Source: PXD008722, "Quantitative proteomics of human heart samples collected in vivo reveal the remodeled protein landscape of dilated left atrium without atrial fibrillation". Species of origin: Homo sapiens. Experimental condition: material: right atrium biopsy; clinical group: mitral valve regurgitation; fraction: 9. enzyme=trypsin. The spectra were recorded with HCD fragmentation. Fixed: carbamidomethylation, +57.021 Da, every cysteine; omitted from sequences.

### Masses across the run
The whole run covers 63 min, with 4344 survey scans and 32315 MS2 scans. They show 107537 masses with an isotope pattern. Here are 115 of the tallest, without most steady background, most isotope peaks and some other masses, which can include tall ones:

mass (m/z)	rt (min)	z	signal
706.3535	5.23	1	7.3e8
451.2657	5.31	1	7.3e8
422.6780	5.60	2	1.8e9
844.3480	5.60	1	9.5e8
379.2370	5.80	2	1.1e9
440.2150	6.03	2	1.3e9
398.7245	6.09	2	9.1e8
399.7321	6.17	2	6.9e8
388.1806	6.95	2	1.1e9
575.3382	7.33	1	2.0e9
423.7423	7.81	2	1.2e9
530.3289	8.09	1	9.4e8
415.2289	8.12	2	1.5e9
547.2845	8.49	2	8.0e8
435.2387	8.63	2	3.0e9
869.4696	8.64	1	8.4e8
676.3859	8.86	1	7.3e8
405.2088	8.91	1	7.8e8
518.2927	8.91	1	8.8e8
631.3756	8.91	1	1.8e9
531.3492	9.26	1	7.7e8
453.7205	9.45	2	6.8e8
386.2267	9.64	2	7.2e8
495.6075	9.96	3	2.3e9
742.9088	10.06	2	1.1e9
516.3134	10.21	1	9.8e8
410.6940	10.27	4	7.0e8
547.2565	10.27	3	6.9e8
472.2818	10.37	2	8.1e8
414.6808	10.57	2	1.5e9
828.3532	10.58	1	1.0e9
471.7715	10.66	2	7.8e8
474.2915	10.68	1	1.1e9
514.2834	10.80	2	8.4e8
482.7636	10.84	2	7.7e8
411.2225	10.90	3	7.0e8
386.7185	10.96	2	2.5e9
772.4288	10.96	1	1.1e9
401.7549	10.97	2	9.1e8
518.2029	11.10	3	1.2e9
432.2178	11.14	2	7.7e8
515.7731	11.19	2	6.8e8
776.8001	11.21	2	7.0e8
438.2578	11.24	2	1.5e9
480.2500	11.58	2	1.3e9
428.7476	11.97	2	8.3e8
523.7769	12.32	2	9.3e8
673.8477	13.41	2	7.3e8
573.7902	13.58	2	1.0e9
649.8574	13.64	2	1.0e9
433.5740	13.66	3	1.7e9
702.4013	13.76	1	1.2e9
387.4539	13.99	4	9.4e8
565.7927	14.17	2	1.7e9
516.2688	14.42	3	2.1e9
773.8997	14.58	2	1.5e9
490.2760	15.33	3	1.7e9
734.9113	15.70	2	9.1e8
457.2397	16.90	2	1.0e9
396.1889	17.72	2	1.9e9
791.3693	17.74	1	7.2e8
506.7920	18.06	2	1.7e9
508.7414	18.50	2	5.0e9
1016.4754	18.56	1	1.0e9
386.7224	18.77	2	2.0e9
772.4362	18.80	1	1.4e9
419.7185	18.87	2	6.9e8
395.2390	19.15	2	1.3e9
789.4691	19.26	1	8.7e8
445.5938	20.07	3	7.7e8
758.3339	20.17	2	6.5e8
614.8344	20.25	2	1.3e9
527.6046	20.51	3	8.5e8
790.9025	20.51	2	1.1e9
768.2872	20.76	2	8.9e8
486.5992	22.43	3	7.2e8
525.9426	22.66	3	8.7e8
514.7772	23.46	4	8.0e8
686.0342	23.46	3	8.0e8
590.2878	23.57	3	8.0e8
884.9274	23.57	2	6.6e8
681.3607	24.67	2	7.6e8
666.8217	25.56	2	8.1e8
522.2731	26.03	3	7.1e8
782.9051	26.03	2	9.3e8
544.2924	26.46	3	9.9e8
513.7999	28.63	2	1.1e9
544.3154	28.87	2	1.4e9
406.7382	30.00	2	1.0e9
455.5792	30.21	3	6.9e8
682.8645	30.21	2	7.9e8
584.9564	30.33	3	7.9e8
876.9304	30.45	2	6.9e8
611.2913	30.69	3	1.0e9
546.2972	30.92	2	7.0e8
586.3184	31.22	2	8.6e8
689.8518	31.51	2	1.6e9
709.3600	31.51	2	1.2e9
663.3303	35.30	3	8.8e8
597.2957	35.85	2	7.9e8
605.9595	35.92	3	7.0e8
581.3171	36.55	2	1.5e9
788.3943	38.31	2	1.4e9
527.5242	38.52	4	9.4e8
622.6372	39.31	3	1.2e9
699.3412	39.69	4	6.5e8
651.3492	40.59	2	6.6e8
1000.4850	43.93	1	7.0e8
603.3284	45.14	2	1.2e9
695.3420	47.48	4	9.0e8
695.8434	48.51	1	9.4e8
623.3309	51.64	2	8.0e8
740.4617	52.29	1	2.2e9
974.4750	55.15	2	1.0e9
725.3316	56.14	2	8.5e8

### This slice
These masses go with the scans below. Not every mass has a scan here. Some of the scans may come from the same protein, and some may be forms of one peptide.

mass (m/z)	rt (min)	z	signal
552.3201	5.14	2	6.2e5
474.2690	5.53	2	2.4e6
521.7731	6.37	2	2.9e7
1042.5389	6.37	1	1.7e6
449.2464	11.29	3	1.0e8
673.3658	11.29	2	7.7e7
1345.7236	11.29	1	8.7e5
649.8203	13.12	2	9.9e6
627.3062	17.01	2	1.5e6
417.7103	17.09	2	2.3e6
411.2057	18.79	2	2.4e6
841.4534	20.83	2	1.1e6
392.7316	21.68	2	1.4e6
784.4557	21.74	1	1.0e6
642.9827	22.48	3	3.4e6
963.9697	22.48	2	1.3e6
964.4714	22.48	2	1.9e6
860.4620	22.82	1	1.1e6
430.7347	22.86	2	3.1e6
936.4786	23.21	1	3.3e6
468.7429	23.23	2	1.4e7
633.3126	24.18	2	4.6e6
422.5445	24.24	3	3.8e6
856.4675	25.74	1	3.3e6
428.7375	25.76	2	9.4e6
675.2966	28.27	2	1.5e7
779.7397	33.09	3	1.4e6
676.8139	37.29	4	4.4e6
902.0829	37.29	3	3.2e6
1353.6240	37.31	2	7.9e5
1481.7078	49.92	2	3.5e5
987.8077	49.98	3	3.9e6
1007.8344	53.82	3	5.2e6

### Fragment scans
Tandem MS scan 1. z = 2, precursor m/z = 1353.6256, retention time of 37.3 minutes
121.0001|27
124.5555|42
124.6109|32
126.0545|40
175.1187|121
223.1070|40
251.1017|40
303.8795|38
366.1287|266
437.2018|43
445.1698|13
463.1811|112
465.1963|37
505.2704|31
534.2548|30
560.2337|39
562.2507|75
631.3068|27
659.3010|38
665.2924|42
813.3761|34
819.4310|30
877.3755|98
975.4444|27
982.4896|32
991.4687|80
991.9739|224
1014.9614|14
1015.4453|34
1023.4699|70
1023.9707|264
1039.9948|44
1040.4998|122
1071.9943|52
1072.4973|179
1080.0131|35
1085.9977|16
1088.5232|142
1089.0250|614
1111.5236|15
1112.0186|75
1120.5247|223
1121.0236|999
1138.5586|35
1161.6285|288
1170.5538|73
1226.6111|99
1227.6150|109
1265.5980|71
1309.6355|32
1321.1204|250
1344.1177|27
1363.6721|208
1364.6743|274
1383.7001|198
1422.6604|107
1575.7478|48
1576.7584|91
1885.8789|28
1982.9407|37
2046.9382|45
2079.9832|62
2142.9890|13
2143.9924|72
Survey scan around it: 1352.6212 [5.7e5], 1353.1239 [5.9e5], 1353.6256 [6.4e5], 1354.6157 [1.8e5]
Candidates:
1) SYDVPPPPM[+15.9949]EPDHPFYSNISKDR picked at isotope +2 (prob. 95%)
Protein: Phosphoglycerate mutase 1 (PGAM1, P18669) (or a close relative)
Peak annotations: 175.1187: y1, 223.1070: a2, 251.1017: b2, 366.1287: b3, 437.2018: a4, 465.1963: b4, 505.2704: y4, 534.2548: a5, 562.2507: b5, 631.3068: a6, 659.3010: b6, 665.2924: PPPPM[+15.9949]E internal, 819.4310: y7, 982.4896: y8, 991.4687: y17-CH4SO++, 991.9739: y17-CH4SO++ iso1, 1014.9614: y17-NH3++, 1023.4699: y17++, 1023.9707: y17++ iso1, 1039.9948: y18-CH4SO++, 1040.4998: y18-CH4SO++ iso1, 1071.9943: y18++, 1072.4973: y18++ iso1, 1088.5232: y19-CH4SO++, 1089.0250: y19-CH4SO++ iso1, 1111.5236: y19-H2O++, 1112.0186: y19-NH3++, 1120.5247: y19++, 1121.0236: y19++ iso1, 1226.6111: y10, 1227.6150: y10 iso1, 1363.6721: y11, 1364.6743: y11 iso1, 1575.7478: y13, 1576.7584: y13 iso1, 2142.9890: y18, 2143.9924: y18 iso1

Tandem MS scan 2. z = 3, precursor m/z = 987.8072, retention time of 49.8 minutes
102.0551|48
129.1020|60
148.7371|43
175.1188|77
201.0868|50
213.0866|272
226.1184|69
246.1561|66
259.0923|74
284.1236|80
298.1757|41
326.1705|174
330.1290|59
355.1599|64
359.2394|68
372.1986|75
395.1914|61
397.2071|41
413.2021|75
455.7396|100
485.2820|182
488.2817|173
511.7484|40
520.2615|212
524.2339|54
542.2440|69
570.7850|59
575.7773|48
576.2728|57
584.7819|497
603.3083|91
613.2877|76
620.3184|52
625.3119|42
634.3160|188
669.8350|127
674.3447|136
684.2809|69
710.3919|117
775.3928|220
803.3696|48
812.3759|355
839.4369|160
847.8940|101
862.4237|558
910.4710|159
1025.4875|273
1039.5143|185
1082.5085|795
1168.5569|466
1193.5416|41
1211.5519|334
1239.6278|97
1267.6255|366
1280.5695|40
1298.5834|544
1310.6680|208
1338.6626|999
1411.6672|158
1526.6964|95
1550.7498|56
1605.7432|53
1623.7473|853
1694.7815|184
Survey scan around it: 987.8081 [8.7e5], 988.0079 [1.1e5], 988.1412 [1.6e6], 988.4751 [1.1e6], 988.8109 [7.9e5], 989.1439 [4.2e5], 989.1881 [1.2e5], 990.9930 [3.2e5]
Candidates:
1) SQRLPQEAEEVAPDLSEGYSTADELAR (prob. 99%)
Protein: Obscurin (OBSCN, Q5VST9)
Peak annotations: 102.0551: immonium E, 175.1188: y1, 201.0868: EA internal, 213.0866: PD internal, 226.1184: PQ internal, 246.1561: y2, 259.0923: EE internal, 284.1236: APD internal, 326.1705: PDL internal, 330.1290: EAE internal, 355.1599: PQE internal, 359.2394: y3, 372.1986: b3, 397.2071: EVAP internal, 413.2021: PDLS internal, 455.7396: b8++, 485.2820: b4, 488.2817: y4, 511.7484: b9-NH3++, 520.2615: b9++, 542.2440: PDLSE internal, 575.7773: b10-H2O++, 576.2728: b10-NH3++, 584.7819: b10++, 603.3083: y5, 625.3119: b11-H2O++, 634.3160: b11++, 669.8350: b12++, 674.3447: y6, 684.2809: PQEAEE internal, 710.3919: b6, 775.3928: y7, 803.3696: y15-H2O++, 812.3759: y15++, 839.4369: b7, 847.8940: y16++, 862.4237: y8, 910.4710: b8, 1025.4875: y9, 1039.5143: b9, 1082.5085: y10, 1168.5569: b10, 1193.5416: y11-H2O, 1211.5519: y11, 1239.6278: a11, 1267.6255: b11, 1280.5695: y12-H2O, 1298.5834: y12, 1310.6680: a12, 1338.6626: b12, 1411.6672: y13, 1526.6964: y14, 1550.7498: b14, 1605.7432: y15-H2O, 1623.7473: y15, 1694.7815: y16

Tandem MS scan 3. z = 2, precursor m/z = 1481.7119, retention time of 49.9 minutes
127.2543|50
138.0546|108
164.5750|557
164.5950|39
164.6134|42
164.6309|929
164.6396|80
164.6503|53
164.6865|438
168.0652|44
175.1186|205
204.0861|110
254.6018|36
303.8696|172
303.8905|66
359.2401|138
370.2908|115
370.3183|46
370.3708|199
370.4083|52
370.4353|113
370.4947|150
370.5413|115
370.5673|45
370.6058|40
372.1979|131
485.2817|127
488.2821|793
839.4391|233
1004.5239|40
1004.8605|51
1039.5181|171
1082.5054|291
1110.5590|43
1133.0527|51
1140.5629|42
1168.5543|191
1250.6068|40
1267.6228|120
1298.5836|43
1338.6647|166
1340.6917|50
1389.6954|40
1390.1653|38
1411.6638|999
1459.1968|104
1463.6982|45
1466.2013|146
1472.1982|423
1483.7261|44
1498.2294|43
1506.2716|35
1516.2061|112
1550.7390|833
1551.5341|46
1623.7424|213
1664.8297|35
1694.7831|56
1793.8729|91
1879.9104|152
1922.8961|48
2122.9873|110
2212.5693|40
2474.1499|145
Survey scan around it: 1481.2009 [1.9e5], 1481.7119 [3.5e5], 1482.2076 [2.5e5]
Candidates:
1) SQRLPQEAEEVAPDLSEGYSTADELAR picked at isotope +1 (prob. 99%)
Protein: Obscurin (OBSCN, Q5VST9)
Peak annotations: 175.1186: y1, 359.2401: y3, 372.1979: b3, 485.2817: b4, 488.2821: y4, 839.4391: b7, 1039.5181: b9, 1082.5054: y10, 1140.5629: a10, 1168.5543: b10, 1250.6068: b11-NH3, 1267.6228: b11, 1298.5836: y12, 1338.6647: b12, 1411.6638: y13, 1472.1982: p-H2O++, 1550.7390: b14, 1623.7424: y15, 1694.7831: y16, 1793.8729: y17, 1879.9104: b17, 1922.8961: y18, 2122.9873: y20, 2474.1499: b23

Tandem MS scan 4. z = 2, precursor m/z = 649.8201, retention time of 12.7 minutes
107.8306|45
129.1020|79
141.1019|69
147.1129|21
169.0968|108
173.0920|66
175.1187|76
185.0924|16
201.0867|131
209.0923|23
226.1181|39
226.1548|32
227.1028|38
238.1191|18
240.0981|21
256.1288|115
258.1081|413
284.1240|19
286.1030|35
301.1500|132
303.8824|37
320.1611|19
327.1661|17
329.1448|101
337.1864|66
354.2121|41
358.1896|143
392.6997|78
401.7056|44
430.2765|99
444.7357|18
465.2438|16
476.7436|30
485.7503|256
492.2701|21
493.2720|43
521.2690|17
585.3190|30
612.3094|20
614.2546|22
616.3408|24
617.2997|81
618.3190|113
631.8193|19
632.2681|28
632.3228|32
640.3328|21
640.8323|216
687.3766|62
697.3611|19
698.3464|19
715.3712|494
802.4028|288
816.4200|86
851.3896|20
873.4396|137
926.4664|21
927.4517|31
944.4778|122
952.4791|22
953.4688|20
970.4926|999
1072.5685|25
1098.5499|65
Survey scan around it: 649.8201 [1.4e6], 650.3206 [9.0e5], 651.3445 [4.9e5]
Candidates:
1) AEGAPASPPSTGTR (prob. 99%)
Protein: Obscurin (OBSCN, Q5VST9)
Peak annotations: 141.1019: AP-CO internal, 169.0968: AP internal, 173.0920: a2, 175.1187: y1, 185.0924: SP internal, 201.0867: b2, 226.1181: GAP internal, 238.1191: PAS-H2O internal, 240.0981: b3-H2O, 256.1288: PAS internal, 258.1081: b3, 301.1500: a4, 327.1661: APAS internal, 329.1448: b4, 358.1896: y7++, 392.6997: y8-H2O++, 401.7056: y8++, 476.7436: y10-H2O++, 485.7503: y10++, 521.2690: y5, 618.3190: y6, 697.3611: y7-H2O, 698.3464: y7-NH3, 715.3712: y7, 802.4028: y8, 873.4396: y9, 952.4791: y10-H2O, 953.4688: y10-NH3, 970.4926: y10, 1098.5499: y12

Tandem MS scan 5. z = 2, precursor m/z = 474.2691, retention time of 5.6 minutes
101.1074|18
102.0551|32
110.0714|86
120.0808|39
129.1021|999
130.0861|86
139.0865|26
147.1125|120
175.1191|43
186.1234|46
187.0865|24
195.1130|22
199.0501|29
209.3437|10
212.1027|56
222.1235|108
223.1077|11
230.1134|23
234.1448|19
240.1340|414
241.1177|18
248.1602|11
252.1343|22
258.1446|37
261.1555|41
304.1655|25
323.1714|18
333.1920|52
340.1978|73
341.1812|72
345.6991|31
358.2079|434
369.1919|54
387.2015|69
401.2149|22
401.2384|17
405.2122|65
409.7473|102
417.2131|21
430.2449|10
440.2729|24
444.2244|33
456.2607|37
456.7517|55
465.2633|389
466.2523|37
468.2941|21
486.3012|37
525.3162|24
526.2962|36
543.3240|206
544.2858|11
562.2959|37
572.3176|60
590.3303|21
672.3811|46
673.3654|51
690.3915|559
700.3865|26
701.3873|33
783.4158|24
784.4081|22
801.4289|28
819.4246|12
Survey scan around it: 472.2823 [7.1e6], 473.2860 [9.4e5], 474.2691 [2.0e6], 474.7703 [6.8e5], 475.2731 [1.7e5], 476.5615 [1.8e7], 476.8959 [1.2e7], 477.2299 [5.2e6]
Candidates:
1) EKFGKPNK (prob. 99%)
Protein: Hepatoma-derived growth factor (HDGF, P51858) (or a close relative)
Peak annotations: 101.1074: immonium K, 102.0551: a1, 120.0808: immonium F, 129.1021: y1-H2O, 130.0861: y1-NH3, 147.1125: y1, 186.1234: GK internal, 212.1027: PN internal, 223.1077: b4-NH3++, 240.1340: b2-H2O, 241.1177: b2-NH3, 258.1446: b2, 261.1555: y2, 333.1920: KFG internal, 340.1978: y3-H2O, 341.1812: y3-NH3, 345.6991: y6++, 358.2079: y3, 387.2015: b3-H2O, 401.2149: b7++, 401.2384: y7-NH3++, 405.2122: b3, 409.7473: y7++, 430.2449: FGKP internal, 444.2244: b4-H2O, 465.2633: p-H2O++, 468.2941: y4-H2O, 486.3012: y4, 526.2962: y5-NH3, 543.3240: y5, 572.3176: b5-H2O, 590.3303: b5, 673.3654: y6-NH3, 690.3915: y6, 783.4158: b7-H2O, 801.4289: b7

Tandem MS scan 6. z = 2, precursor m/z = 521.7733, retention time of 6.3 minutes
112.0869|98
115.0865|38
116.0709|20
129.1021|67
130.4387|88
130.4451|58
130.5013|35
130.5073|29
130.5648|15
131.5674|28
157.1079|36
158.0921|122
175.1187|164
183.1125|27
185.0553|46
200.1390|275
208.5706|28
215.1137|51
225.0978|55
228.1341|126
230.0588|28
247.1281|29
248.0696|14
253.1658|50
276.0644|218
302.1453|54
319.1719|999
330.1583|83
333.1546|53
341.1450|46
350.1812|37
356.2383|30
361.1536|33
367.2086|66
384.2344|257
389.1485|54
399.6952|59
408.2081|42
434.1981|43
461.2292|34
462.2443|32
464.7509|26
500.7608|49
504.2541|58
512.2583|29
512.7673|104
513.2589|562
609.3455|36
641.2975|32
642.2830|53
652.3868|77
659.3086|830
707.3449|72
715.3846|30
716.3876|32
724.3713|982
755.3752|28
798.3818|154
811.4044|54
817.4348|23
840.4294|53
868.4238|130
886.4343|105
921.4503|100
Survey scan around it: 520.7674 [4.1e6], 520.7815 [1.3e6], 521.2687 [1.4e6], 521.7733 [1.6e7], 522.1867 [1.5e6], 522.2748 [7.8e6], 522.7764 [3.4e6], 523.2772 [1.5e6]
Candidates:
1) NLRPQDSGR (prob. 99%)
Protein: Obscurin (OBSCN, Q5VST9)
Peak annotations: 112.0869: immonium R-NH3, 157.1079: y1-H2O, 158.0921: y1-NH3, 175.1187: y1, 200.1390: a2, 215.1137: y2-NH3, 228.1341: b2, 302.1453: y3-NH3, 319.1719: y3, 330.1583: y6++, 341.1450: PQD internal, 356.2383: a3, 367.2086: b3-NH3, 384.2344: b3, 399.6952: y7-NH3++, 408.2081: y7++, 434.1981: y4, 464.7509: y8++, 512.7673: p-H2O++, 513.2589: p-NH3++, 609.3455: b5, 641.2975: y6-H2O, 642.2830: y6-NH3, 659.3086: y6, 707.3449: b6-NH3, 724.3713: b6, 798.3818: y7-NH3, 811.4044: b7, 840.4294: a8, 868.4238: b8

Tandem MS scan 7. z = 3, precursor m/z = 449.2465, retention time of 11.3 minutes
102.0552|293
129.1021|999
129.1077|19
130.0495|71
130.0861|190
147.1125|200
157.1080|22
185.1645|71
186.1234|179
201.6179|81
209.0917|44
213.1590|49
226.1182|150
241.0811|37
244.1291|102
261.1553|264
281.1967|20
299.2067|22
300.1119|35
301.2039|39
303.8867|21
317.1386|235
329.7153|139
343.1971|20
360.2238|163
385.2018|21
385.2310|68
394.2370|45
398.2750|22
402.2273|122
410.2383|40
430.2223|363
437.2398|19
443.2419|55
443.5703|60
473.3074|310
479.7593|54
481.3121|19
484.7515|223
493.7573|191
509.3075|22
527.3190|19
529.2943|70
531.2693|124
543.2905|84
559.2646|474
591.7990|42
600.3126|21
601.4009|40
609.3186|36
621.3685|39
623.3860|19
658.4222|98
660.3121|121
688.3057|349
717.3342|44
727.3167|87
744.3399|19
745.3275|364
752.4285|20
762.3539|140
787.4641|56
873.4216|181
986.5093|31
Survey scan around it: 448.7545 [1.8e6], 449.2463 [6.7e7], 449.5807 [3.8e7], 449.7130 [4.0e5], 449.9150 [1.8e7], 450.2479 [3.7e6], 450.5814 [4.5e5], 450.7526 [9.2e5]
Candidates:
1) RCLEEGKLVNK (prob. 99%)
Protein: NADH dehydrogenase [ubiquinone] 1 alpha subcomplex subunit 8 (NDUFA8, P51970)
Peak annotations: 102.0552: immonium E, 129.1021: y1-H2O, 130.0861: y1-NH3, 147.1125: y1, 185.1645: LV-CO internal, 186.1234: GK internal, 213.1590: LV internal, 244.1291: y2-NH3, 261.1553: y2, 299.2067: GKL internal, 300.1119: b2-NH3, 301.2039: y5++, 317.1386: b2, 329.7153: y6++, 343.1971: y3-NH3, 360.2238: y3, 385.2310: y7-H2O++, 394.2370: y7++, 398.2750: GKLV internal, 402.2273: a3, 430.2223: b3, 443.2419: p-H2O+++, 443.5703: p-NH3+++, 473.3074: y4, 484.7515: b8-H2O++, 493.7573: b8++, 531.2693: a4, 543.2905: b9++, 559.2646: b4, 591.7990: b10-NH3++, 600.3126: b10++, 601.4009: y5, 658.4222: y6, 660.3121: a5, 688.3057: b5, 717.3342: a6, 727.3167: b6-H2O, 745.3275: b6, 787.4641: y7, 873.4216: b7, 986.5093: b8

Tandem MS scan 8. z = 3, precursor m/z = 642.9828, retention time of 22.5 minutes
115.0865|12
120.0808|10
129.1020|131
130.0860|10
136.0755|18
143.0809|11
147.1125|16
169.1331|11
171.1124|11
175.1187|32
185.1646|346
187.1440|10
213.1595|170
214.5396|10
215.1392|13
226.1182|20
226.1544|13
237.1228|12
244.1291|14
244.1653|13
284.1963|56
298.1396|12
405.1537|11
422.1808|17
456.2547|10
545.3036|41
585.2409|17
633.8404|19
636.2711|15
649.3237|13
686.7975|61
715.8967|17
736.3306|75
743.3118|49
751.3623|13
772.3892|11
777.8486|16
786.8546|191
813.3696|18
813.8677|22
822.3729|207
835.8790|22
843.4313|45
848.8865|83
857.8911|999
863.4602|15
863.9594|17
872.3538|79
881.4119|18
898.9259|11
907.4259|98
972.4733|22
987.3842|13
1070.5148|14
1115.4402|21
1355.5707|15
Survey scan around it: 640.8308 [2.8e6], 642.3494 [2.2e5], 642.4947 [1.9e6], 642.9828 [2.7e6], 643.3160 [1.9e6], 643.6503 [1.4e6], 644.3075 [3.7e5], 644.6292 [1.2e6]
Candidates:
1) LVAATVTRQDEGTYSCR (prob. 99%)
Protein: Obscurin (OBSCN, Q5VST9)
Peak annotations: 115.0865: AA-CO internal, 136.0755: immonium Y, 143.0809: AA internal, 171.1124: VA internal, 175.1187: y1, 185.1646: a2, 213.1595: b2, 226.1182: AAT-H2O internal, 244.1291: AAT internal, 284.1963: b3, 405.1537: y3-NH3, 422.1808: y3, 585.2409: y4, 636.2711: y10++, 686.7975: y11++, 736.3306: y12++, 743.3118: y6, 777.8486: y13-H2O++, 786.8546: y13++, 813.3696: y14-H2O++, 813.8677: y14-NH3++, 822.3729: y14++, 848.8865: y15-H2O++, 857.8911: y15++, 872.3538: y7, 907.4259: y16++, 987.3842: y8, 1115.4402: y9, 1355.5707: y11-NH3

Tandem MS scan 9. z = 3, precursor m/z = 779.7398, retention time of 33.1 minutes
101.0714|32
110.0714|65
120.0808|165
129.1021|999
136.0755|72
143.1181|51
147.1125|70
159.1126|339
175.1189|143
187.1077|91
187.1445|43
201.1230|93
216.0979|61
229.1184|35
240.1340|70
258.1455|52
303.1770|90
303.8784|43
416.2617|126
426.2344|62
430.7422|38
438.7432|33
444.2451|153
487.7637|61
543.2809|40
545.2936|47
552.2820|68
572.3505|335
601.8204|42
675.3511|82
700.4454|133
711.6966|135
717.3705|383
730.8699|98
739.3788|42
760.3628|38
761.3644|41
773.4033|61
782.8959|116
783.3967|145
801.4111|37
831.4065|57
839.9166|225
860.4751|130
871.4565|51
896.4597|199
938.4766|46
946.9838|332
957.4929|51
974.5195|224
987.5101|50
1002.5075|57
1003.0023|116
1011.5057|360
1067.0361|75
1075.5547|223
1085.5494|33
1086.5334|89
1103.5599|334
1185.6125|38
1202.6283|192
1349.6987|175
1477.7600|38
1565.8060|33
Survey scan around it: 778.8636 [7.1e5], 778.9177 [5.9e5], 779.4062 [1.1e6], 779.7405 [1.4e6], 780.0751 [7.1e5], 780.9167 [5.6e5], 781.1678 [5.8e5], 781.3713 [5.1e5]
Candidates:
1) SVKETLNSQFVENCKGVIQR picked at isotope +1 (prob. 99%)
Protein: Mitochondrial ubiquitin ligase activator of NFKB 1 (MUL1, Q969V5)
Peak annotations: 101.0714: immonium Q, 120.0808: immonium F, 159.1126: a2, 175.1189: y1, 187.1077: b2, 201.1230: VE-CO internal, 216.0979: SQ internal, 229.1184: VE internal, 240.1340: KE-H2O internal, 258.1455: KE internal, 303.1770: y2, 416.2617: y3, 426.2344: b4-H2O, 430.7422: y7++, 444.2451: b4, 487.7637: y8++, 543.2809: y9-H2O++, 545.2936: b5, 552.2820: y9++, 572.3505: y5, 601.8204: y10++, 675.3511: y11++, 700.4454: y6, 717.3705: y18+++, 730.8699: y12-NH3++, 739.3788: y12++, 773.4033: p-H2O+++, 782.8959: y13++, 783.3967: y13++ iso1, 831.4065: y14-NH3++, 839.9166: y14++, 860.4751: y7, 896.4597: y15++, 938.4766: y16-NH3++, 946.9838: y16++, 957.4929: y8-NH3, 974.5195: y8, 987.5101: b9, 1002.5075: y17-H2O++, 1003.0023: y17-H2O++ iso1, 1011.5057: y17++, 1067.0361: y18-NH3++, 1075.5547: y18++, 1085.5494: y9-H2O, 1086.5334: y9-NH3, 1103.5599: y9, 1185.6125: y10-NH3, 1202.6283: y10, 1349.6987: y11, 1477.7600: y12

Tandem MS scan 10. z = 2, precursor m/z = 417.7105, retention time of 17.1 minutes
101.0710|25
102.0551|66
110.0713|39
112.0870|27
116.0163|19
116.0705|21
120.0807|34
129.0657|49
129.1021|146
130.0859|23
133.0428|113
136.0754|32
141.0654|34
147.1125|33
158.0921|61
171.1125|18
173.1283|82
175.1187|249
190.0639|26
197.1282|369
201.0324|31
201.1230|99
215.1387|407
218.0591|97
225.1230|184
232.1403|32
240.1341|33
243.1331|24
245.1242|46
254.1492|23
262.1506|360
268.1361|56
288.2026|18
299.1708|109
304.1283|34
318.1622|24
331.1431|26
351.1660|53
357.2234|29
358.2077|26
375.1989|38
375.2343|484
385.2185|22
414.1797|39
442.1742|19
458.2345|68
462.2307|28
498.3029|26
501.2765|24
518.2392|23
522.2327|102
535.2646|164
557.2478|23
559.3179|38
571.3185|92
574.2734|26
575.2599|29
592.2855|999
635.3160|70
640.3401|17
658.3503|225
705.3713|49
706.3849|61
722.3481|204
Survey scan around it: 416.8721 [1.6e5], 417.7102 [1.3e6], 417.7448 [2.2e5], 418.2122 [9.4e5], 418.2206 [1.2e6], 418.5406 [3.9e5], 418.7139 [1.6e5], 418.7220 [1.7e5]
Candidates:
1) ELGCLSR (prob. 99%)
Protein: Sorting and assembly machinery component 50 homolog (SAMM50, Q9Y512)
Peak annotations: 102.0551: a1, 112.0870: immonium R-NH3, 133.0428: immonium C(cam), 158.0921: y1-NH3, 171.1125: LG internal, 173.1283: LS-CO internal, 175.1187: y1, 190.0639: GC-CO internal, 201.1230: LS internal, 215.1387: a2, 218.0591: GC internal, 225.1230: b2-H2O, 243.1331: b2, 245.1242: y2-NH3, 262.1506: y2, 268.1361: y4++, 331.1431: LGC internal, 357.2234: y3-H2O, 358.2077: y3-NH3, 375.2343: y3, 442.1742: b4-H2O, 518.2392: y4-NH3, 535.2646: y4, 574.2734: y5-H2O, 575.2599: y5-NH3, 592.2855: y5, 705.3713: y6

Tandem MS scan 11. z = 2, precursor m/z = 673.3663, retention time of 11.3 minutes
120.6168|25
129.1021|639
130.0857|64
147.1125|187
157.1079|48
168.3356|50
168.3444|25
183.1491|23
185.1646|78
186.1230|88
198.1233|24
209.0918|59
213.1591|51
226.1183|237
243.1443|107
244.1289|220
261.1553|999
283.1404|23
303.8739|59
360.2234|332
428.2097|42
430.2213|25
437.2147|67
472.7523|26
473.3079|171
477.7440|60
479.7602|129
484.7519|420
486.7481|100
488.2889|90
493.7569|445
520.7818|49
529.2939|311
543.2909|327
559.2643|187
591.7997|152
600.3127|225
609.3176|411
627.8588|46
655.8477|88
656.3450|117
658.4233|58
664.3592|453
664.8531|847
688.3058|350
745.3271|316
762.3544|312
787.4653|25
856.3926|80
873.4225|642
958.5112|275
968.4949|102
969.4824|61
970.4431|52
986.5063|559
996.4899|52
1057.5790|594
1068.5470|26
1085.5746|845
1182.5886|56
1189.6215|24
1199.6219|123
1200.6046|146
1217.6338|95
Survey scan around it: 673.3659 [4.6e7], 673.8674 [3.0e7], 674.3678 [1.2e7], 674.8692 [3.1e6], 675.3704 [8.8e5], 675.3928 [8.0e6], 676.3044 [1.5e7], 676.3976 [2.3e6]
Same neutral mass as scan 7, in a different charge state and at about the same time. Recurring here: that scan's b9++, b10++, y1, y2, y3, y4, y6 and y7.
Candidates:
1) RCLEEGKLVNK (prob. 99%)
Protein: NADH dehydrogenase [ubiquinone] 1 alpha subcomplex subunit 8 (NDUFA8, P51970)
Peak annotations: 129.1021: y1-H2O, 130.0857: y1-NH3, 147.1125: y1, 185.1646: LV-CO internal, 186.1230: GK internal, 213.1591: LV internal, 243.1443: y2-H2O, 244.1289: y2-NH3, 261.1553: y2, 360.2234: y3, 428.2097: b7-H2O++, 430.2213: b3, 437.2147: b7++, 473.3079: y4, 484.7519: b8-H2O++, 493.7569: b8++, 543.2909: b9++, 559.2643: b4, 591.7997: b10-NH3++, 600.3127: b10++, 658.4233: y6, 664.3592: p-H2O++, 664.8531: p-NH3++, 688.3058: b5, 745.3271: b6, 787.4653: y7, 856.3926: b7-NH3, 873.4225: b7, 958.5112: a8, 968.4949: b8-H2O, 969.4824: b8-NH3, 986.5063: b8, 1057.5790: a9, 1068.5470: b9-NH3, 1085.5746: b9, 1182.5886: b10-NH3, 1189.6215: y10, 1199.6219: b10

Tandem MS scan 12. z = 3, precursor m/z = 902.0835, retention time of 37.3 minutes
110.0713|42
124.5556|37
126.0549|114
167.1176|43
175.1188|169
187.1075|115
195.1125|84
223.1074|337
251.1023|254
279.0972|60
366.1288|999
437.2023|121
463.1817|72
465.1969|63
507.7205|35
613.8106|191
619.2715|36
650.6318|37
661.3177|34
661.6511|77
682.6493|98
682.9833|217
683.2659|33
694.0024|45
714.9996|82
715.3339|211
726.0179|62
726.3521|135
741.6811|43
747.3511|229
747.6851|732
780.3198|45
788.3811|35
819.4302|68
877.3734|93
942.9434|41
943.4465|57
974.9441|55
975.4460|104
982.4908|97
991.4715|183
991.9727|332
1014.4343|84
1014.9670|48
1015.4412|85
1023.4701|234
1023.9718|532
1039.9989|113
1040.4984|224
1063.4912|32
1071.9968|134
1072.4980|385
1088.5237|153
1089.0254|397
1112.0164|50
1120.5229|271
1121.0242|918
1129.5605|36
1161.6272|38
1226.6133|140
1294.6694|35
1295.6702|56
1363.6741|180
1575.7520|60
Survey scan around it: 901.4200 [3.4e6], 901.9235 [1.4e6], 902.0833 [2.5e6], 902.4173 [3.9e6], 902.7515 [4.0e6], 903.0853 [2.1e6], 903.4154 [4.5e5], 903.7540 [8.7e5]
Candidates:
1) SYDVPPPPM[+15.9949]EPDHPFYSNISKDR (prob. 99%)
Protein: Phosphoglycerate mutase 1 (PGAM1, P18669) (or a close relative)
Peak annotations: 110.0713: immonium H, 175.1188: y1, 223.1074: a2, 251.1023: b2, 366.1288: b3, 437.2023: a4, 465.1969: b4, 613.8106: y10++, 683.2659: PPM[+15.9949]EPD internal, 788.3811: y13++, 819.4302: y7, 942.9434: y16-CH4SO++, 943.4465: y16-CH4SO++ iso1, 974.9441: y16++, 975.4460: y16++ iso1, 982.4908: y8, 991.4715: y17-CH4SO++, 991.9727: y17-CH4SO++ iso1, 1023.4701: y17++, 1023.9718: y17++ iso1, 1039.9989: y18-CH4SO++, 1040.4984: y18-CH4SO++ iso1, 1063.4912: y18-NH3++, 1071.9968: y18++, 1088.5237: y19-CH4SO++, 1112.0164: y19-NH3++, 1120.5229: y19++, 1129.5605: y9, 1226.6133: y10, 1363.6741: y11, 1575.7520: y13

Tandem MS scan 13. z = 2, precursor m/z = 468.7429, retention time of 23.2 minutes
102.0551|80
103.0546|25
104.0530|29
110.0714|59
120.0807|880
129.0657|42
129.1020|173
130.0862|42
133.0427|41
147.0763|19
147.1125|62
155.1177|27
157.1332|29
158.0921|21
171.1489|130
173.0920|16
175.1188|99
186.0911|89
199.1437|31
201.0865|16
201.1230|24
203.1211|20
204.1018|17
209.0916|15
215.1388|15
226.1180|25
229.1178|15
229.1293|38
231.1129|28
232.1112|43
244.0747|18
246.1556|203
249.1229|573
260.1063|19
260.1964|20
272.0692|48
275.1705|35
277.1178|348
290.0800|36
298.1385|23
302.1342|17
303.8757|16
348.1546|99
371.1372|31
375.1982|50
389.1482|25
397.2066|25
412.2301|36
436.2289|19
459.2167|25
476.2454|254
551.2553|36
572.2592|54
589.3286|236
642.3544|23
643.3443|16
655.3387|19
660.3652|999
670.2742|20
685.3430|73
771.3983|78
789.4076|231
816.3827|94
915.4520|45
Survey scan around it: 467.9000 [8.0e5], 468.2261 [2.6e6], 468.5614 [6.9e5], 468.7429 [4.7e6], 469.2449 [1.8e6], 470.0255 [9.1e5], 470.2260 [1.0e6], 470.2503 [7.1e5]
Candidates:
1) FEALTEAR (prob. 99%)
Protein: Obscurin (OBSCN, Q5VST9)
Peak annotations: 102.0551: immonium E, 120.0807: immonium F, 158.0921: y1-NH3, 173.0920: EA-CO internal, 175.1188: y1, 201.0865: EA internal, 215.1388: LT internal, 229.1293: y2-NH3, 246.1556: y2, 249.1229: a2, 277.1178: b2, 302.1342: TEA internal, 348.1546: b3, 375.1982: y3, 459.2167: y4-NH3, 476.2454: y4, 589.3286: y5, 642.3544: y6-H2O, 643.3443: y6-NH3, 660.3652: y6, 771.3983: y7-H2O, 789.4076: y7

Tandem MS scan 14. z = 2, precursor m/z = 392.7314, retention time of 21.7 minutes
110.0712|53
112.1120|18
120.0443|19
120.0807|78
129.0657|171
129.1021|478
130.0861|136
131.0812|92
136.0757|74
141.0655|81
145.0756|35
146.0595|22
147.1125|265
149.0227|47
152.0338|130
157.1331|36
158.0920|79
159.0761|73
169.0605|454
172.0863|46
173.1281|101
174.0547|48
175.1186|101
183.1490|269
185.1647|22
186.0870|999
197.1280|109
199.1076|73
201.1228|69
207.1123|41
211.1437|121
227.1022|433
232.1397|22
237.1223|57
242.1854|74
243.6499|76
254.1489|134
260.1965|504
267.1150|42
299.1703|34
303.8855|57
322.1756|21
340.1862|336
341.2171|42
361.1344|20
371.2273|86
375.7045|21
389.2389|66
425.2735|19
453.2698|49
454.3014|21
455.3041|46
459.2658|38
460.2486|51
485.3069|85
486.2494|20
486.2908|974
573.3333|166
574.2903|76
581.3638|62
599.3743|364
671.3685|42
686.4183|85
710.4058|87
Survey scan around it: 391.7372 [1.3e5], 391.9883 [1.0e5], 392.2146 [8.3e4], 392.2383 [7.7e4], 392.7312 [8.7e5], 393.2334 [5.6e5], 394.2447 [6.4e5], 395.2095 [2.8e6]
Candidates:
1) GQIPEIK (prob. 99%)
Protein: Prefoldin subunit 3 (VBP1, P61758)
Peak annotations: 129.1021: y1-H2O, 130.0861: y1-NH3, 147.1125: y1, 158.0920: a2, 169.0605: b2-NH3, 183.1490: IP-CO internal, 186.0870: b2, 199.1076: PE-CO internal, 211.1437: IP internal, 227.1022: PE internal, 242.1854: y2-H2O, 243.6499: y4++, 260.1965: y2, 299.1703: b3, 322.1756: IPE-H2O internal, 340.1862: IPE internal, 371.2273: y3-H2O, 389.2389: y3, 453.2698: IPEI internal, 486.2908: y4, 581.3638: y5-H2O, 599.3743: y5, 710.4058: y6-NH3

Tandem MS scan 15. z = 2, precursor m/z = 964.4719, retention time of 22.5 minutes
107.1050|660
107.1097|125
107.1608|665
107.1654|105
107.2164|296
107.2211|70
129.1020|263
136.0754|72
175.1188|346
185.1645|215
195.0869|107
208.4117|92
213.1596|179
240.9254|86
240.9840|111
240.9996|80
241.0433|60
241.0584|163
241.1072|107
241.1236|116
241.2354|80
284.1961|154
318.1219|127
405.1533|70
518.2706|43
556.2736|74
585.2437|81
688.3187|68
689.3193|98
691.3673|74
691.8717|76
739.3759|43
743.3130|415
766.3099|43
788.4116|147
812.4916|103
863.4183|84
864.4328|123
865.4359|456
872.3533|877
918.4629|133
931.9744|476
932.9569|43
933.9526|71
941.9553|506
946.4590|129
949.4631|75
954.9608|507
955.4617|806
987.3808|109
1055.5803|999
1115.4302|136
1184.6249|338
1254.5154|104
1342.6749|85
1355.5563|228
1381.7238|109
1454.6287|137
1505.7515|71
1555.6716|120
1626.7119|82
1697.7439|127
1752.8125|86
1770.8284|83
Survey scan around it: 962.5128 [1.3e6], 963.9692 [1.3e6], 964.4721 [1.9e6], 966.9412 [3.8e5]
Candidates:
1) LVAATVTRQDEGTYSCR picked at isotope +1 (prob. 99%)
Protein: Obscurin (OBSCN, Q5VST9)
Peak annotations: 136.0754: immonium Y, 175.1188: y1, 185.1645: a2, 213.1596: b2, 284.1961: b3, 318.1219: y2-NH3, 405.1533: y3-NH3, 585.2437: y4, 743.3130: y6, 812.4916: b8, 872.3533: y7, 954.9608: p-H2O++, 955.4617: p-NH3++, 987.3808: y8, 1055.5803: b10, 1115.4302: y9, 1184.6249: b11, 1254.5154: y10-NH3, 1342.6749: b13, 1355.5563: y11-NH3, 1454.6287: y12-NH3, 1505.7515: b14, 1555.6716: y13-NH3, 1626.7119: y14-NH3, 1697.7439: y15-NH3, 1752.8125: b16

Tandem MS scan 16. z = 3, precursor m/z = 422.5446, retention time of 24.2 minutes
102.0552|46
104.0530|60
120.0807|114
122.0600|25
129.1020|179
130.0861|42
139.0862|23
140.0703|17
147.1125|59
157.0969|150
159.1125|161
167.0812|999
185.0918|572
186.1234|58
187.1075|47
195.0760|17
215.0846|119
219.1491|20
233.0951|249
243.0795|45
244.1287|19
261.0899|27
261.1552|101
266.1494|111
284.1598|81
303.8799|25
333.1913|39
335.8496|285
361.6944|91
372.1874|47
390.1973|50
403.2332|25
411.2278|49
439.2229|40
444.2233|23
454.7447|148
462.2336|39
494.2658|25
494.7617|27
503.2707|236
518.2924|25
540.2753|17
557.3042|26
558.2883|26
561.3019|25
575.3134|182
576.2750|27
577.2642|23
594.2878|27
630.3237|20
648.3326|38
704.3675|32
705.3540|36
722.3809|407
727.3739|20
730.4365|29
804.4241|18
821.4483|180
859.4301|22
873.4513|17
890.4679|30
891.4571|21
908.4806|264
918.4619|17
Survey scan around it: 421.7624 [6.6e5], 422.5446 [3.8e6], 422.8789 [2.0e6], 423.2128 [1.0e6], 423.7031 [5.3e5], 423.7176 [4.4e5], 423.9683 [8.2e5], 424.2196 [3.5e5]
Candidates:
1) EMPSVFGKENK (prob. 99%)
Protein: EH domain-containing protein 4 (EHD4, Q9H223) (or a close relative)
Peak annotations: 102.0552: a1, 104.0530: immonium M, 120.0807: immonium F, 129.1020: y1-H2O, 130.0861: y1-NH3, 147.1125: y1, 157.0969: PS-CO internal, 159.1125: SV-CO internal, 167.0812: PS-H2O internal, 185.0918: PS internal, 186.1234: GK internal, 187.1075: SV internal, 233.0951: a2, 243.0795: b2-H2O, 244.1287: y2-NH3, 261.0899: b2, 261.1552: y2, 266.1494: PSV-H2O internal, 284.1598: PSV internal, 333.1913: FGK internal, 335.8496: y9+++, 361.6944: y6++, 372.1874: y3-H2O, 390.1973: y3, 411.2278: y7++, 454.7447: y8++, 462.2336: FGKE internal, 494.2658: y9-H2O++, 494.7617: y9-NH3++, 503.2707: y9++, 518.2924: y4, 557.3042: y5-H2O, 558.2883: y5-NH3, 575.3134: y5, 704.3675: y6-H2O, 705.3540: y6-NH3, 722.3809: y6, 804.4241: y7-NH3, 821.4483: y7, 890.4679: y8-H2O, 891.4571: y8-NH3, 908.4806: y8

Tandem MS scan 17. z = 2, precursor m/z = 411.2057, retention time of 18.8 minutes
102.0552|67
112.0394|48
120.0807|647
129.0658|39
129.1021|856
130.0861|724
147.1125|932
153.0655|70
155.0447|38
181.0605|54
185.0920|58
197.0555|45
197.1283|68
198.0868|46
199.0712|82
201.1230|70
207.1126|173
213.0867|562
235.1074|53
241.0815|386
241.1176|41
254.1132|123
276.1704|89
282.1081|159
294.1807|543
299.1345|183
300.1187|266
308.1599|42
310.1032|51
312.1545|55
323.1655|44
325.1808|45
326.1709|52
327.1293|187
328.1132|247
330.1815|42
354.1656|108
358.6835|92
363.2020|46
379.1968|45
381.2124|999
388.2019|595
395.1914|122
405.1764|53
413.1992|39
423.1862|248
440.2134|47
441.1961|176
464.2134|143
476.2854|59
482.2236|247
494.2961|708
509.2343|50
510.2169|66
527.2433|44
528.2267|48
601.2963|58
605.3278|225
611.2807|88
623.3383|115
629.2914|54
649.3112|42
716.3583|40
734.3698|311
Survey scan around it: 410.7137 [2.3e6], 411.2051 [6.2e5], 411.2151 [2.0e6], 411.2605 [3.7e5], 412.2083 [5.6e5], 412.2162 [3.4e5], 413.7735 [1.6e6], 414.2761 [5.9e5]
Candidates:
1) [-17.0265]-QLSESFK (prob. 98%)
Protein: FACT complex subunit SSRP1 (SSRP1, Q08945)
Peak annotations: 102.0552: immonium E, 112.0394: b1, 120.0807: immonium F, 129.1021: y1-H2O, 130.0861: y1-NH3, 147.1125: y1, 197.1283: a2, 207.1126: b2-H2O, 276.1704: y2-H2O, 294.1807: y2, 312.1545: b3, 363.2020: y3-H2O, 381.2124: y3, 413.1992: a4, 423.1862: b4-H2O, 441.1961: b4, 510.2169: b5-H2O, 528.2267: b5

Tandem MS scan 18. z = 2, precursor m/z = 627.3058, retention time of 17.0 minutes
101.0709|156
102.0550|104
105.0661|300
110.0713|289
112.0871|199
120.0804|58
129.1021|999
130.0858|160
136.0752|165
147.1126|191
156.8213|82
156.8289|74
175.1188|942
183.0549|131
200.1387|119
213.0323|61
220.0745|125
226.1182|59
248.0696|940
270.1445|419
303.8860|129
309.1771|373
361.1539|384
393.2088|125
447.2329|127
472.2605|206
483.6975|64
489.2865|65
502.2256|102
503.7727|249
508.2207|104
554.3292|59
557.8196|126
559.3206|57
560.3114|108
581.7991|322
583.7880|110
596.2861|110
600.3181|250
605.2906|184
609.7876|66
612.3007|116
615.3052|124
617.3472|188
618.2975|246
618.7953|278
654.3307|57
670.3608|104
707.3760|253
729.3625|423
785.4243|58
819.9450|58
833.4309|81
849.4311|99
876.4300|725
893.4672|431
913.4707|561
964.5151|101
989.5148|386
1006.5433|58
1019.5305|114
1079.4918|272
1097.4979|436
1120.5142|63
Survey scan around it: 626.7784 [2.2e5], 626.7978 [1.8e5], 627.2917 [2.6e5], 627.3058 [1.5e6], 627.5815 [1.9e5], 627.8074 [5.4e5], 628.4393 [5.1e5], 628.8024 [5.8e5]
Candidates:
1) SCLFEQGTRR (prob. 99%)
Protein: Leucine zipper protein 1 (LUZP1, Q86V48)
Peak annotations: 101.0709: immonium Q, 102.0550: immonium E, 112.0871: immonium R-NH3, 120.0804: immonium F, 175.1188: y1, 220.0745: a2, 248.0696: b2, 309.1771: y5++, 361.1539: b3, 447.2329: y7++, 472.2605: y4-NH3, 489.2865: y4, 503.7727: y8++, 508.2207: b4, 583.7880: y9++, 600.3181: y5-NH3, 617.3472: y5, 618.2975: p-H2O++, 618.7953: p-NH3++, 729.3625: y6-NH3, 876.4300: y7-NH3, 989.5148: y8-NH3, 1006.5433: y8, 1079.4918: b9

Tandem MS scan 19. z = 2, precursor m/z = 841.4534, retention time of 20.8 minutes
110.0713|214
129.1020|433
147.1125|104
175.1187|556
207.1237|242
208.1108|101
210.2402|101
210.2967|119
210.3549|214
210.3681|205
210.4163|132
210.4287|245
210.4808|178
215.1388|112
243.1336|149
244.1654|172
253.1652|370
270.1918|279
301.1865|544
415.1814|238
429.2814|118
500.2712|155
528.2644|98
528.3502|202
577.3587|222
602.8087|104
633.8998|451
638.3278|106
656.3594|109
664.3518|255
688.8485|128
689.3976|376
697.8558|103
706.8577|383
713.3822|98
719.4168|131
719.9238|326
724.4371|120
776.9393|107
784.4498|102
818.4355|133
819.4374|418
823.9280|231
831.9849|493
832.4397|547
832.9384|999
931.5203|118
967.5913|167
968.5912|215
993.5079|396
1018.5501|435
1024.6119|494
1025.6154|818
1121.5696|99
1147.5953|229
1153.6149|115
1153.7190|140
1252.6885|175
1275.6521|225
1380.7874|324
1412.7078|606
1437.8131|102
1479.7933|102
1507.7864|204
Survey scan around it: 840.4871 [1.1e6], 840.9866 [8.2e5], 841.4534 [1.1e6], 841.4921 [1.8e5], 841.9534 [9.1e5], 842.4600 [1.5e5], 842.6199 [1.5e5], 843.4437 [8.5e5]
Candidates:
1) LRHQESIEGATATLR (prob. 99%)
Protein: Obscurin (OBSCN, Q5VST9)
Peak annotations: 110.0713: immonium H, 175.1187: y1, 215.1388: TL internal, 243.1336: IE internal, 253.1652: b2-NH3, 270.1918: b2, 602.8087: b11-H2O++, 638.3278: y12++, 664.3518: b5, 688.8485: b13-H2O++, 689.3976: y7, 697.8558: b13++, 706.8577: y13++, 818.4355: y8, 832.4397: p-H2O++, 832.9384: p-NH3++, 931.5203: y9, 993.5079: b8, 1018.5501: y10, 1121.5696: b10, 1147.5953: y11, 1275.6521: y12, 1412.7078: y13, 1479.7933: a14, 1507.7864: b14

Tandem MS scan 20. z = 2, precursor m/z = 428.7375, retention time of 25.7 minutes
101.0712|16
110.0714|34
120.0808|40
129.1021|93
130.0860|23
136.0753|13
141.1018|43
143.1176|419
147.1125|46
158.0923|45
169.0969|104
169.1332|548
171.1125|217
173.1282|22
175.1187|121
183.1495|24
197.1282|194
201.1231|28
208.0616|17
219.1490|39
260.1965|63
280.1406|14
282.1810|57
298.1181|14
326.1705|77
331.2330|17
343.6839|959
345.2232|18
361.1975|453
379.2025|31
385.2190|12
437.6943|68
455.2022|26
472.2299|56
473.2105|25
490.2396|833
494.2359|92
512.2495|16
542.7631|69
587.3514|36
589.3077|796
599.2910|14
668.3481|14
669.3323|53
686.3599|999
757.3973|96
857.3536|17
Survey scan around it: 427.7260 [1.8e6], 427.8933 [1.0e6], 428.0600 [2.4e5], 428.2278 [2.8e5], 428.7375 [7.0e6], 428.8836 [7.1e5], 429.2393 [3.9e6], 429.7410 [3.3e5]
Candidates:
1) VAPVEWR (prob. 99%)
Protein: Obscurin (OBSCN, Q5VST9)
Peak annotations: 141.1018: AP-CO internal, 143.1176: a2, 158.0923: y1-NH3, 169.0969: AP internal, 169.1332: PV-CO internal, 171.1125: b2, 175.1187: y1, 197.1282: PV internal, 326.1705: PVE internal, 343.6839: y5++, 361.1975: y2, 379.2025: y6++, 472.2299: y3-H2O, 473.2105: y3-NH3, 490.2396: y3, 512.2495: PVEW internal, 589.3077: y4, 668.3481: y5-H2O, 669.3323: y5-NH3, 686.3599: y5, 757.3973: y6

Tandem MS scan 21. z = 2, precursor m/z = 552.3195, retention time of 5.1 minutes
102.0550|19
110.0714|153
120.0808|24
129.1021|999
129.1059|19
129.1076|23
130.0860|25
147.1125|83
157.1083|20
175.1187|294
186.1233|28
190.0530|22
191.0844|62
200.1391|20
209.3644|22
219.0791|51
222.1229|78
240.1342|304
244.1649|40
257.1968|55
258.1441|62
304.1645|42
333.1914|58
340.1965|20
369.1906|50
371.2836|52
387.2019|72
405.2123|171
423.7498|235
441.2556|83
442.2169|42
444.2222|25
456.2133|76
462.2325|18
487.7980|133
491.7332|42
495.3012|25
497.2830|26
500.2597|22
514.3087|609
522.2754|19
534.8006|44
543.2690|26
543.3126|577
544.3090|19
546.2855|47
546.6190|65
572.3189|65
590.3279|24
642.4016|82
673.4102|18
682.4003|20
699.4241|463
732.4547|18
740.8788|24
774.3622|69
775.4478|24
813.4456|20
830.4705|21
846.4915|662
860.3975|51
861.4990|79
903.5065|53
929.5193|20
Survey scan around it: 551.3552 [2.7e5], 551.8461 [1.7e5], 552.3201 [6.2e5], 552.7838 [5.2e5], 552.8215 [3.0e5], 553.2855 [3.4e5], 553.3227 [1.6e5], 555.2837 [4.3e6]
Against scan 5, this peptide measures about 156.10 Da heavier. Recurring here: that scan's b2, b3 and b5. Shifted by that mass, divided by the ion's charge: that scan's y3 to 514.3087 (y4 here), y4 to 642.4016 (y5 here), y5 to 699.4241 (y6 here), y6 to 846.4915 (y7 here), y6++ to 423.7498 (y7++ here).
Candidates:
1) EKFGKPNKR (prob. 99%)
Protein: Hepatoma-derived growth factor (HDGF, P51858) (or a close relative)
Peak annotations: 102.0550: a1, 120.0808: immonium F, 157.1083: y1-H2O, 175.1187: y1, 186.1233: GK internal, 240.1342: b2-H2O, 258.1441: b2, 333.1914: KFG internal, 340.1965: KPN internal, 387.2019: b3-H2O, 405.2123: b3, 423.7498: y7++, 444.2222: b4-H2O, 462.2325: b4, 487.7980: y8++, 497.2830: y4-NH3, 514.3087: y4, 543.3126: p-H2O++, 572.3189: b5-H2O, 590.3279: b5, 642.4016: y5, 682.4003: y6-NH3, 699.4241: y6, 846.4915: y7, 929.5193: b8

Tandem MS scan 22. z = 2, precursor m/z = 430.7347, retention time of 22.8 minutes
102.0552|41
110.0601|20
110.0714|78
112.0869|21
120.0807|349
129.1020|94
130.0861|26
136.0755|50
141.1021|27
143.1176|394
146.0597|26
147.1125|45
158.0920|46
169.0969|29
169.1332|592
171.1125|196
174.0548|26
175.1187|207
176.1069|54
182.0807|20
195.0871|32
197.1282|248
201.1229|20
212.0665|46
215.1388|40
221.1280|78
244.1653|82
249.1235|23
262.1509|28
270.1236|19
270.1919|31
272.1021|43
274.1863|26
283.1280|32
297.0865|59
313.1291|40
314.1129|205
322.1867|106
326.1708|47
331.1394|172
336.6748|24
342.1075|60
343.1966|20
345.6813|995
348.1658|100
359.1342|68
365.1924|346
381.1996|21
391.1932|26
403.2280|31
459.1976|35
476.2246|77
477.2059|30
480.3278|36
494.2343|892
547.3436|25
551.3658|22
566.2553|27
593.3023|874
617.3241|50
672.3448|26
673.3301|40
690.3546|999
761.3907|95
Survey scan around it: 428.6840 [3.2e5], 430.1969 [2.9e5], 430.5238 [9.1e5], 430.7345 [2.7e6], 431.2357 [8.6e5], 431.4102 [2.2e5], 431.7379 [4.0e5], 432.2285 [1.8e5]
Relative to scan 20, this peptide measures about 3.99 Da heavier. Recurring here: scan 20's b2 and y1. Moved by the same mass, divided by the ion's charge: that scan's y2 to 365.1924, y3 to 494.2343, y4 to 593.3023, y5 to 690.3546, y5++ to 345.6813.
Candidates:
1) VAPVEW[+3.9949]R (prob. 90%)
Protein: Obscurin (OBSCN, Q5VST9)
Peak annotations: 102.0552: immonium E, 112.0869: immonium R-NH3, 141.1021: AP-CO internal, 143.1176: a2, 158.0920: y1-NH3, 169.0969: AP internal, 169.1332: PV-CO internal, 171.1125: b2, 175.1187: y1, 197.1282: PV internal, 326.1708: PVE internal, 336.6748: y5-H2O++, 345.6813: y5++, 348.1658: y2-NH3, 365.1924: y2, 381.1996: y6++, 476.2246: y3-H2O, 477.2059: y3-NH3, 494.2343: y3, 593.3023: y4, 672.3448: y5-H2O, 673.3301: y5-NH3, 690.3546: y5, 761.3907: y6

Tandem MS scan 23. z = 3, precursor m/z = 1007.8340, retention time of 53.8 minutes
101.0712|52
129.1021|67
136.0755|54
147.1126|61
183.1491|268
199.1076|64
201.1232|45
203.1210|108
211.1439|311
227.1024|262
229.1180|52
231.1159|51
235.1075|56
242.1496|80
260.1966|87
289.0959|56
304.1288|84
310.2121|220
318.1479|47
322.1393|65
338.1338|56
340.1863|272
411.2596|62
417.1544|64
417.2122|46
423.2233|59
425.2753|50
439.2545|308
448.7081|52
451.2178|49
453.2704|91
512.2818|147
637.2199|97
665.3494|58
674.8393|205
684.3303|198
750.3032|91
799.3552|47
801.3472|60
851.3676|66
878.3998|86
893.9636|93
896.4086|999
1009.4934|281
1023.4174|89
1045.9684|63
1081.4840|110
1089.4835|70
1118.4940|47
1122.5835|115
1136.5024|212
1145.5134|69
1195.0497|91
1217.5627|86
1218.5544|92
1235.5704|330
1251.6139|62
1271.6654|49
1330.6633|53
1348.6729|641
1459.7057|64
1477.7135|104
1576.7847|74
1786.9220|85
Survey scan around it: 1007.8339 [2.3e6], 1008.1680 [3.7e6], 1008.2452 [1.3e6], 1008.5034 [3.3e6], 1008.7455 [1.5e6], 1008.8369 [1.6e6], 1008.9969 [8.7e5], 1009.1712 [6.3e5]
Candidates:
1) YASICQQN[+0.9840]GIVPIVEPEILPDGDHDLK (prob. 90%)
Protein: Fructose-bisphosphate aldolase A (ALDOA, P04075) (or a close relative)
Peak annotations: 101.0712: immonium Q, 129.1021: y1-H2O, 136.0755: immonium Y, 147.1126: y1, 183.1491: PI-CO internal, 199.1076: EP-CO internal, 201.1232: SI internal, 211.1439: PI internal, 227.1024: EP internal, 229.1180: VE internal, 235.1075: b2, 260.1966: y2, 289.0959: CQ internal, 304.1288: b3-H2O, 310.2121: IVP internal, 322.1393: b3, 340.1863: PEI internal, 417.1544: CQQ internal, 417.2122: b4-H2O, 439.2545: PIVE internal, 448.7081: y8++, 453.2704: PEIL internal, 512.2818: y4, 637.2199: PDGDHD internal, 665.3494: PIVEPE internal, 674.8393: y12++, 684.3303: y6, 799.3552: y7, 851.3676: b7, 878.3998: y8-H2O, 893.9636: y16++, 896.4086: y8, 1009.4934: y9, 1023.4174: b9, 1118.4940: b10-H2O, 1122.5835: y10, 1136.5024: b10, 1217.5627: b11-H2O, 1218.5544: b11-NH3, 1235.5704: b11, 1251.6139: y11, 1330.6633: y12-H2O, 1348.6729: y12, 1459.7057: y13-H2O, 1477.7135: y13, 1576.7847: y14, 1786.9220: y16

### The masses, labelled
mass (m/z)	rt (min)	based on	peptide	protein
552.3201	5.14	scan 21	EKFGKPNKR	HDGF (or a close relative)
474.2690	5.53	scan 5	EKFGKPNK	HDGF (or a close relative)
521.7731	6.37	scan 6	NLRPQDSGR	OBSCN
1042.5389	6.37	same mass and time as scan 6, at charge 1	NLRPQDSGR	OBSCN
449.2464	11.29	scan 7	RCLEEGKLVNK	NDUFA8
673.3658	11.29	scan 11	RCLEEGKLVNK	NDUFA8
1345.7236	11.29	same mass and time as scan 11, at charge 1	RCLEEGKLVNK	NDUFA8
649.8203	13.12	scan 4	AEGAPASPPSTGTR	OBSCN
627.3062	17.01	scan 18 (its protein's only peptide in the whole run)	SCLFEQGTRR	LUZP1 (rests on one peptide)
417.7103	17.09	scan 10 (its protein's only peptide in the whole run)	ELGCLSR	SAMM50 (rests on one peptide)
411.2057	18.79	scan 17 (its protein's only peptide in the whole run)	[-17.0265]-QLSESFK	SSRP1 (rests on one peptide)
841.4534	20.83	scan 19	LRHQESIEGATATLR	OBSCN
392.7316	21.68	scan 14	GQIPEIK	VBP1
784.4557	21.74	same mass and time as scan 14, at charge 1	GQIPEIK	VBP1
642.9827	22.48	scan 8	LVAATVTRQDEGTYSCR	OBSCN
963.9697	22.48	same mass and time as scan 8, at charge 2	LVAATVTRQDEGTYSCR	OBSCN
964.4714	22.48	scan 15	LVAATVTRQDEGTYSCR picked at isotope +1	OBSCN
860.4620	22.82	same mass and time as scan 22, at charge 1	VAPVEW[+3.9949]R	OBSCN
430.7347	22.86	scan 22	VAPVEW[+3.9949]R	OBSCN
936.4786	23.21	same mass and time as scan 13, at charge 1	FEALTEAR	OBSCN
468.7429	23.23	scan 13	FEALTEAR	OBSCN
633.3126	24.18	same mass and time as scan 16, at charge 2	EMPSVFGKENK	EHD4 (or a close relative)
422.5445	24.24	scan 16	EMPSVFGKENK	EHD4 (or a close relative)
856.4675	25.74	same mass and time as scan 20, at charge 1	VAPVEWR	OBSCN
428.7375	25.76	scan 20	VAPVEWR	OBSCN
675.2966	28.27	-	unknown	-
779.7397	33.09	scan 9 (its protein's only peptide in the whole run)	SVKETLNSQFVENCKGVIQR picked at isotope +1	MUL1 (rests on one peptide)
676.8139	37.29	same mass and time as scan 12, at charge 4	SYDVPPPPM[+15.9949]EPDHPFYSNISKDR	PGAM1 (or a close relative)
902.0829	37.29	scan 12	SYDVPPPPM[+15.9949]EPDHPFYSNISKDR	PGAM1 (or a close relative)
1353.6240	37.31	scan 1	SYDVPPPPM[+15.9949]EPDHPFYSNISKDR picked at isotope +2	PGAM1 (or a close relative)
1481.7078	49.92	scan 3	SQRLPQEAEEVAPDLSEGYSTADELAR picked at isotope +1	OBSCN
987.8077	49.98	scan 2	SQRLPQEAEEVAPDLSEGYSTADELAR	OBSCN
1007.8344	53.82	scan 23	YASICQQN[+0.9840]GIVPIVEPEILPDGDHDLK	ALDOA (or a close relative)

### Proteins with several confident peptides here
- Scans 2, 3, 4, 6, 8, 13, 15, 19, 20 and 22: 7 peptides of Obscurin (OBSCN, Q5VST9). These scans cover residues 232-245, 855-871, 3245-3253, 3368-3382, 3476-3482, 4768-4794 and 5062-5069 of its 7968 residues.
- Scans 5 and 21: 2 peptides of Hepatoma-derived growth factor (HDGF, P51858). These scans cover residues 71-79 of its 240 residues. Each could also come from a close relative.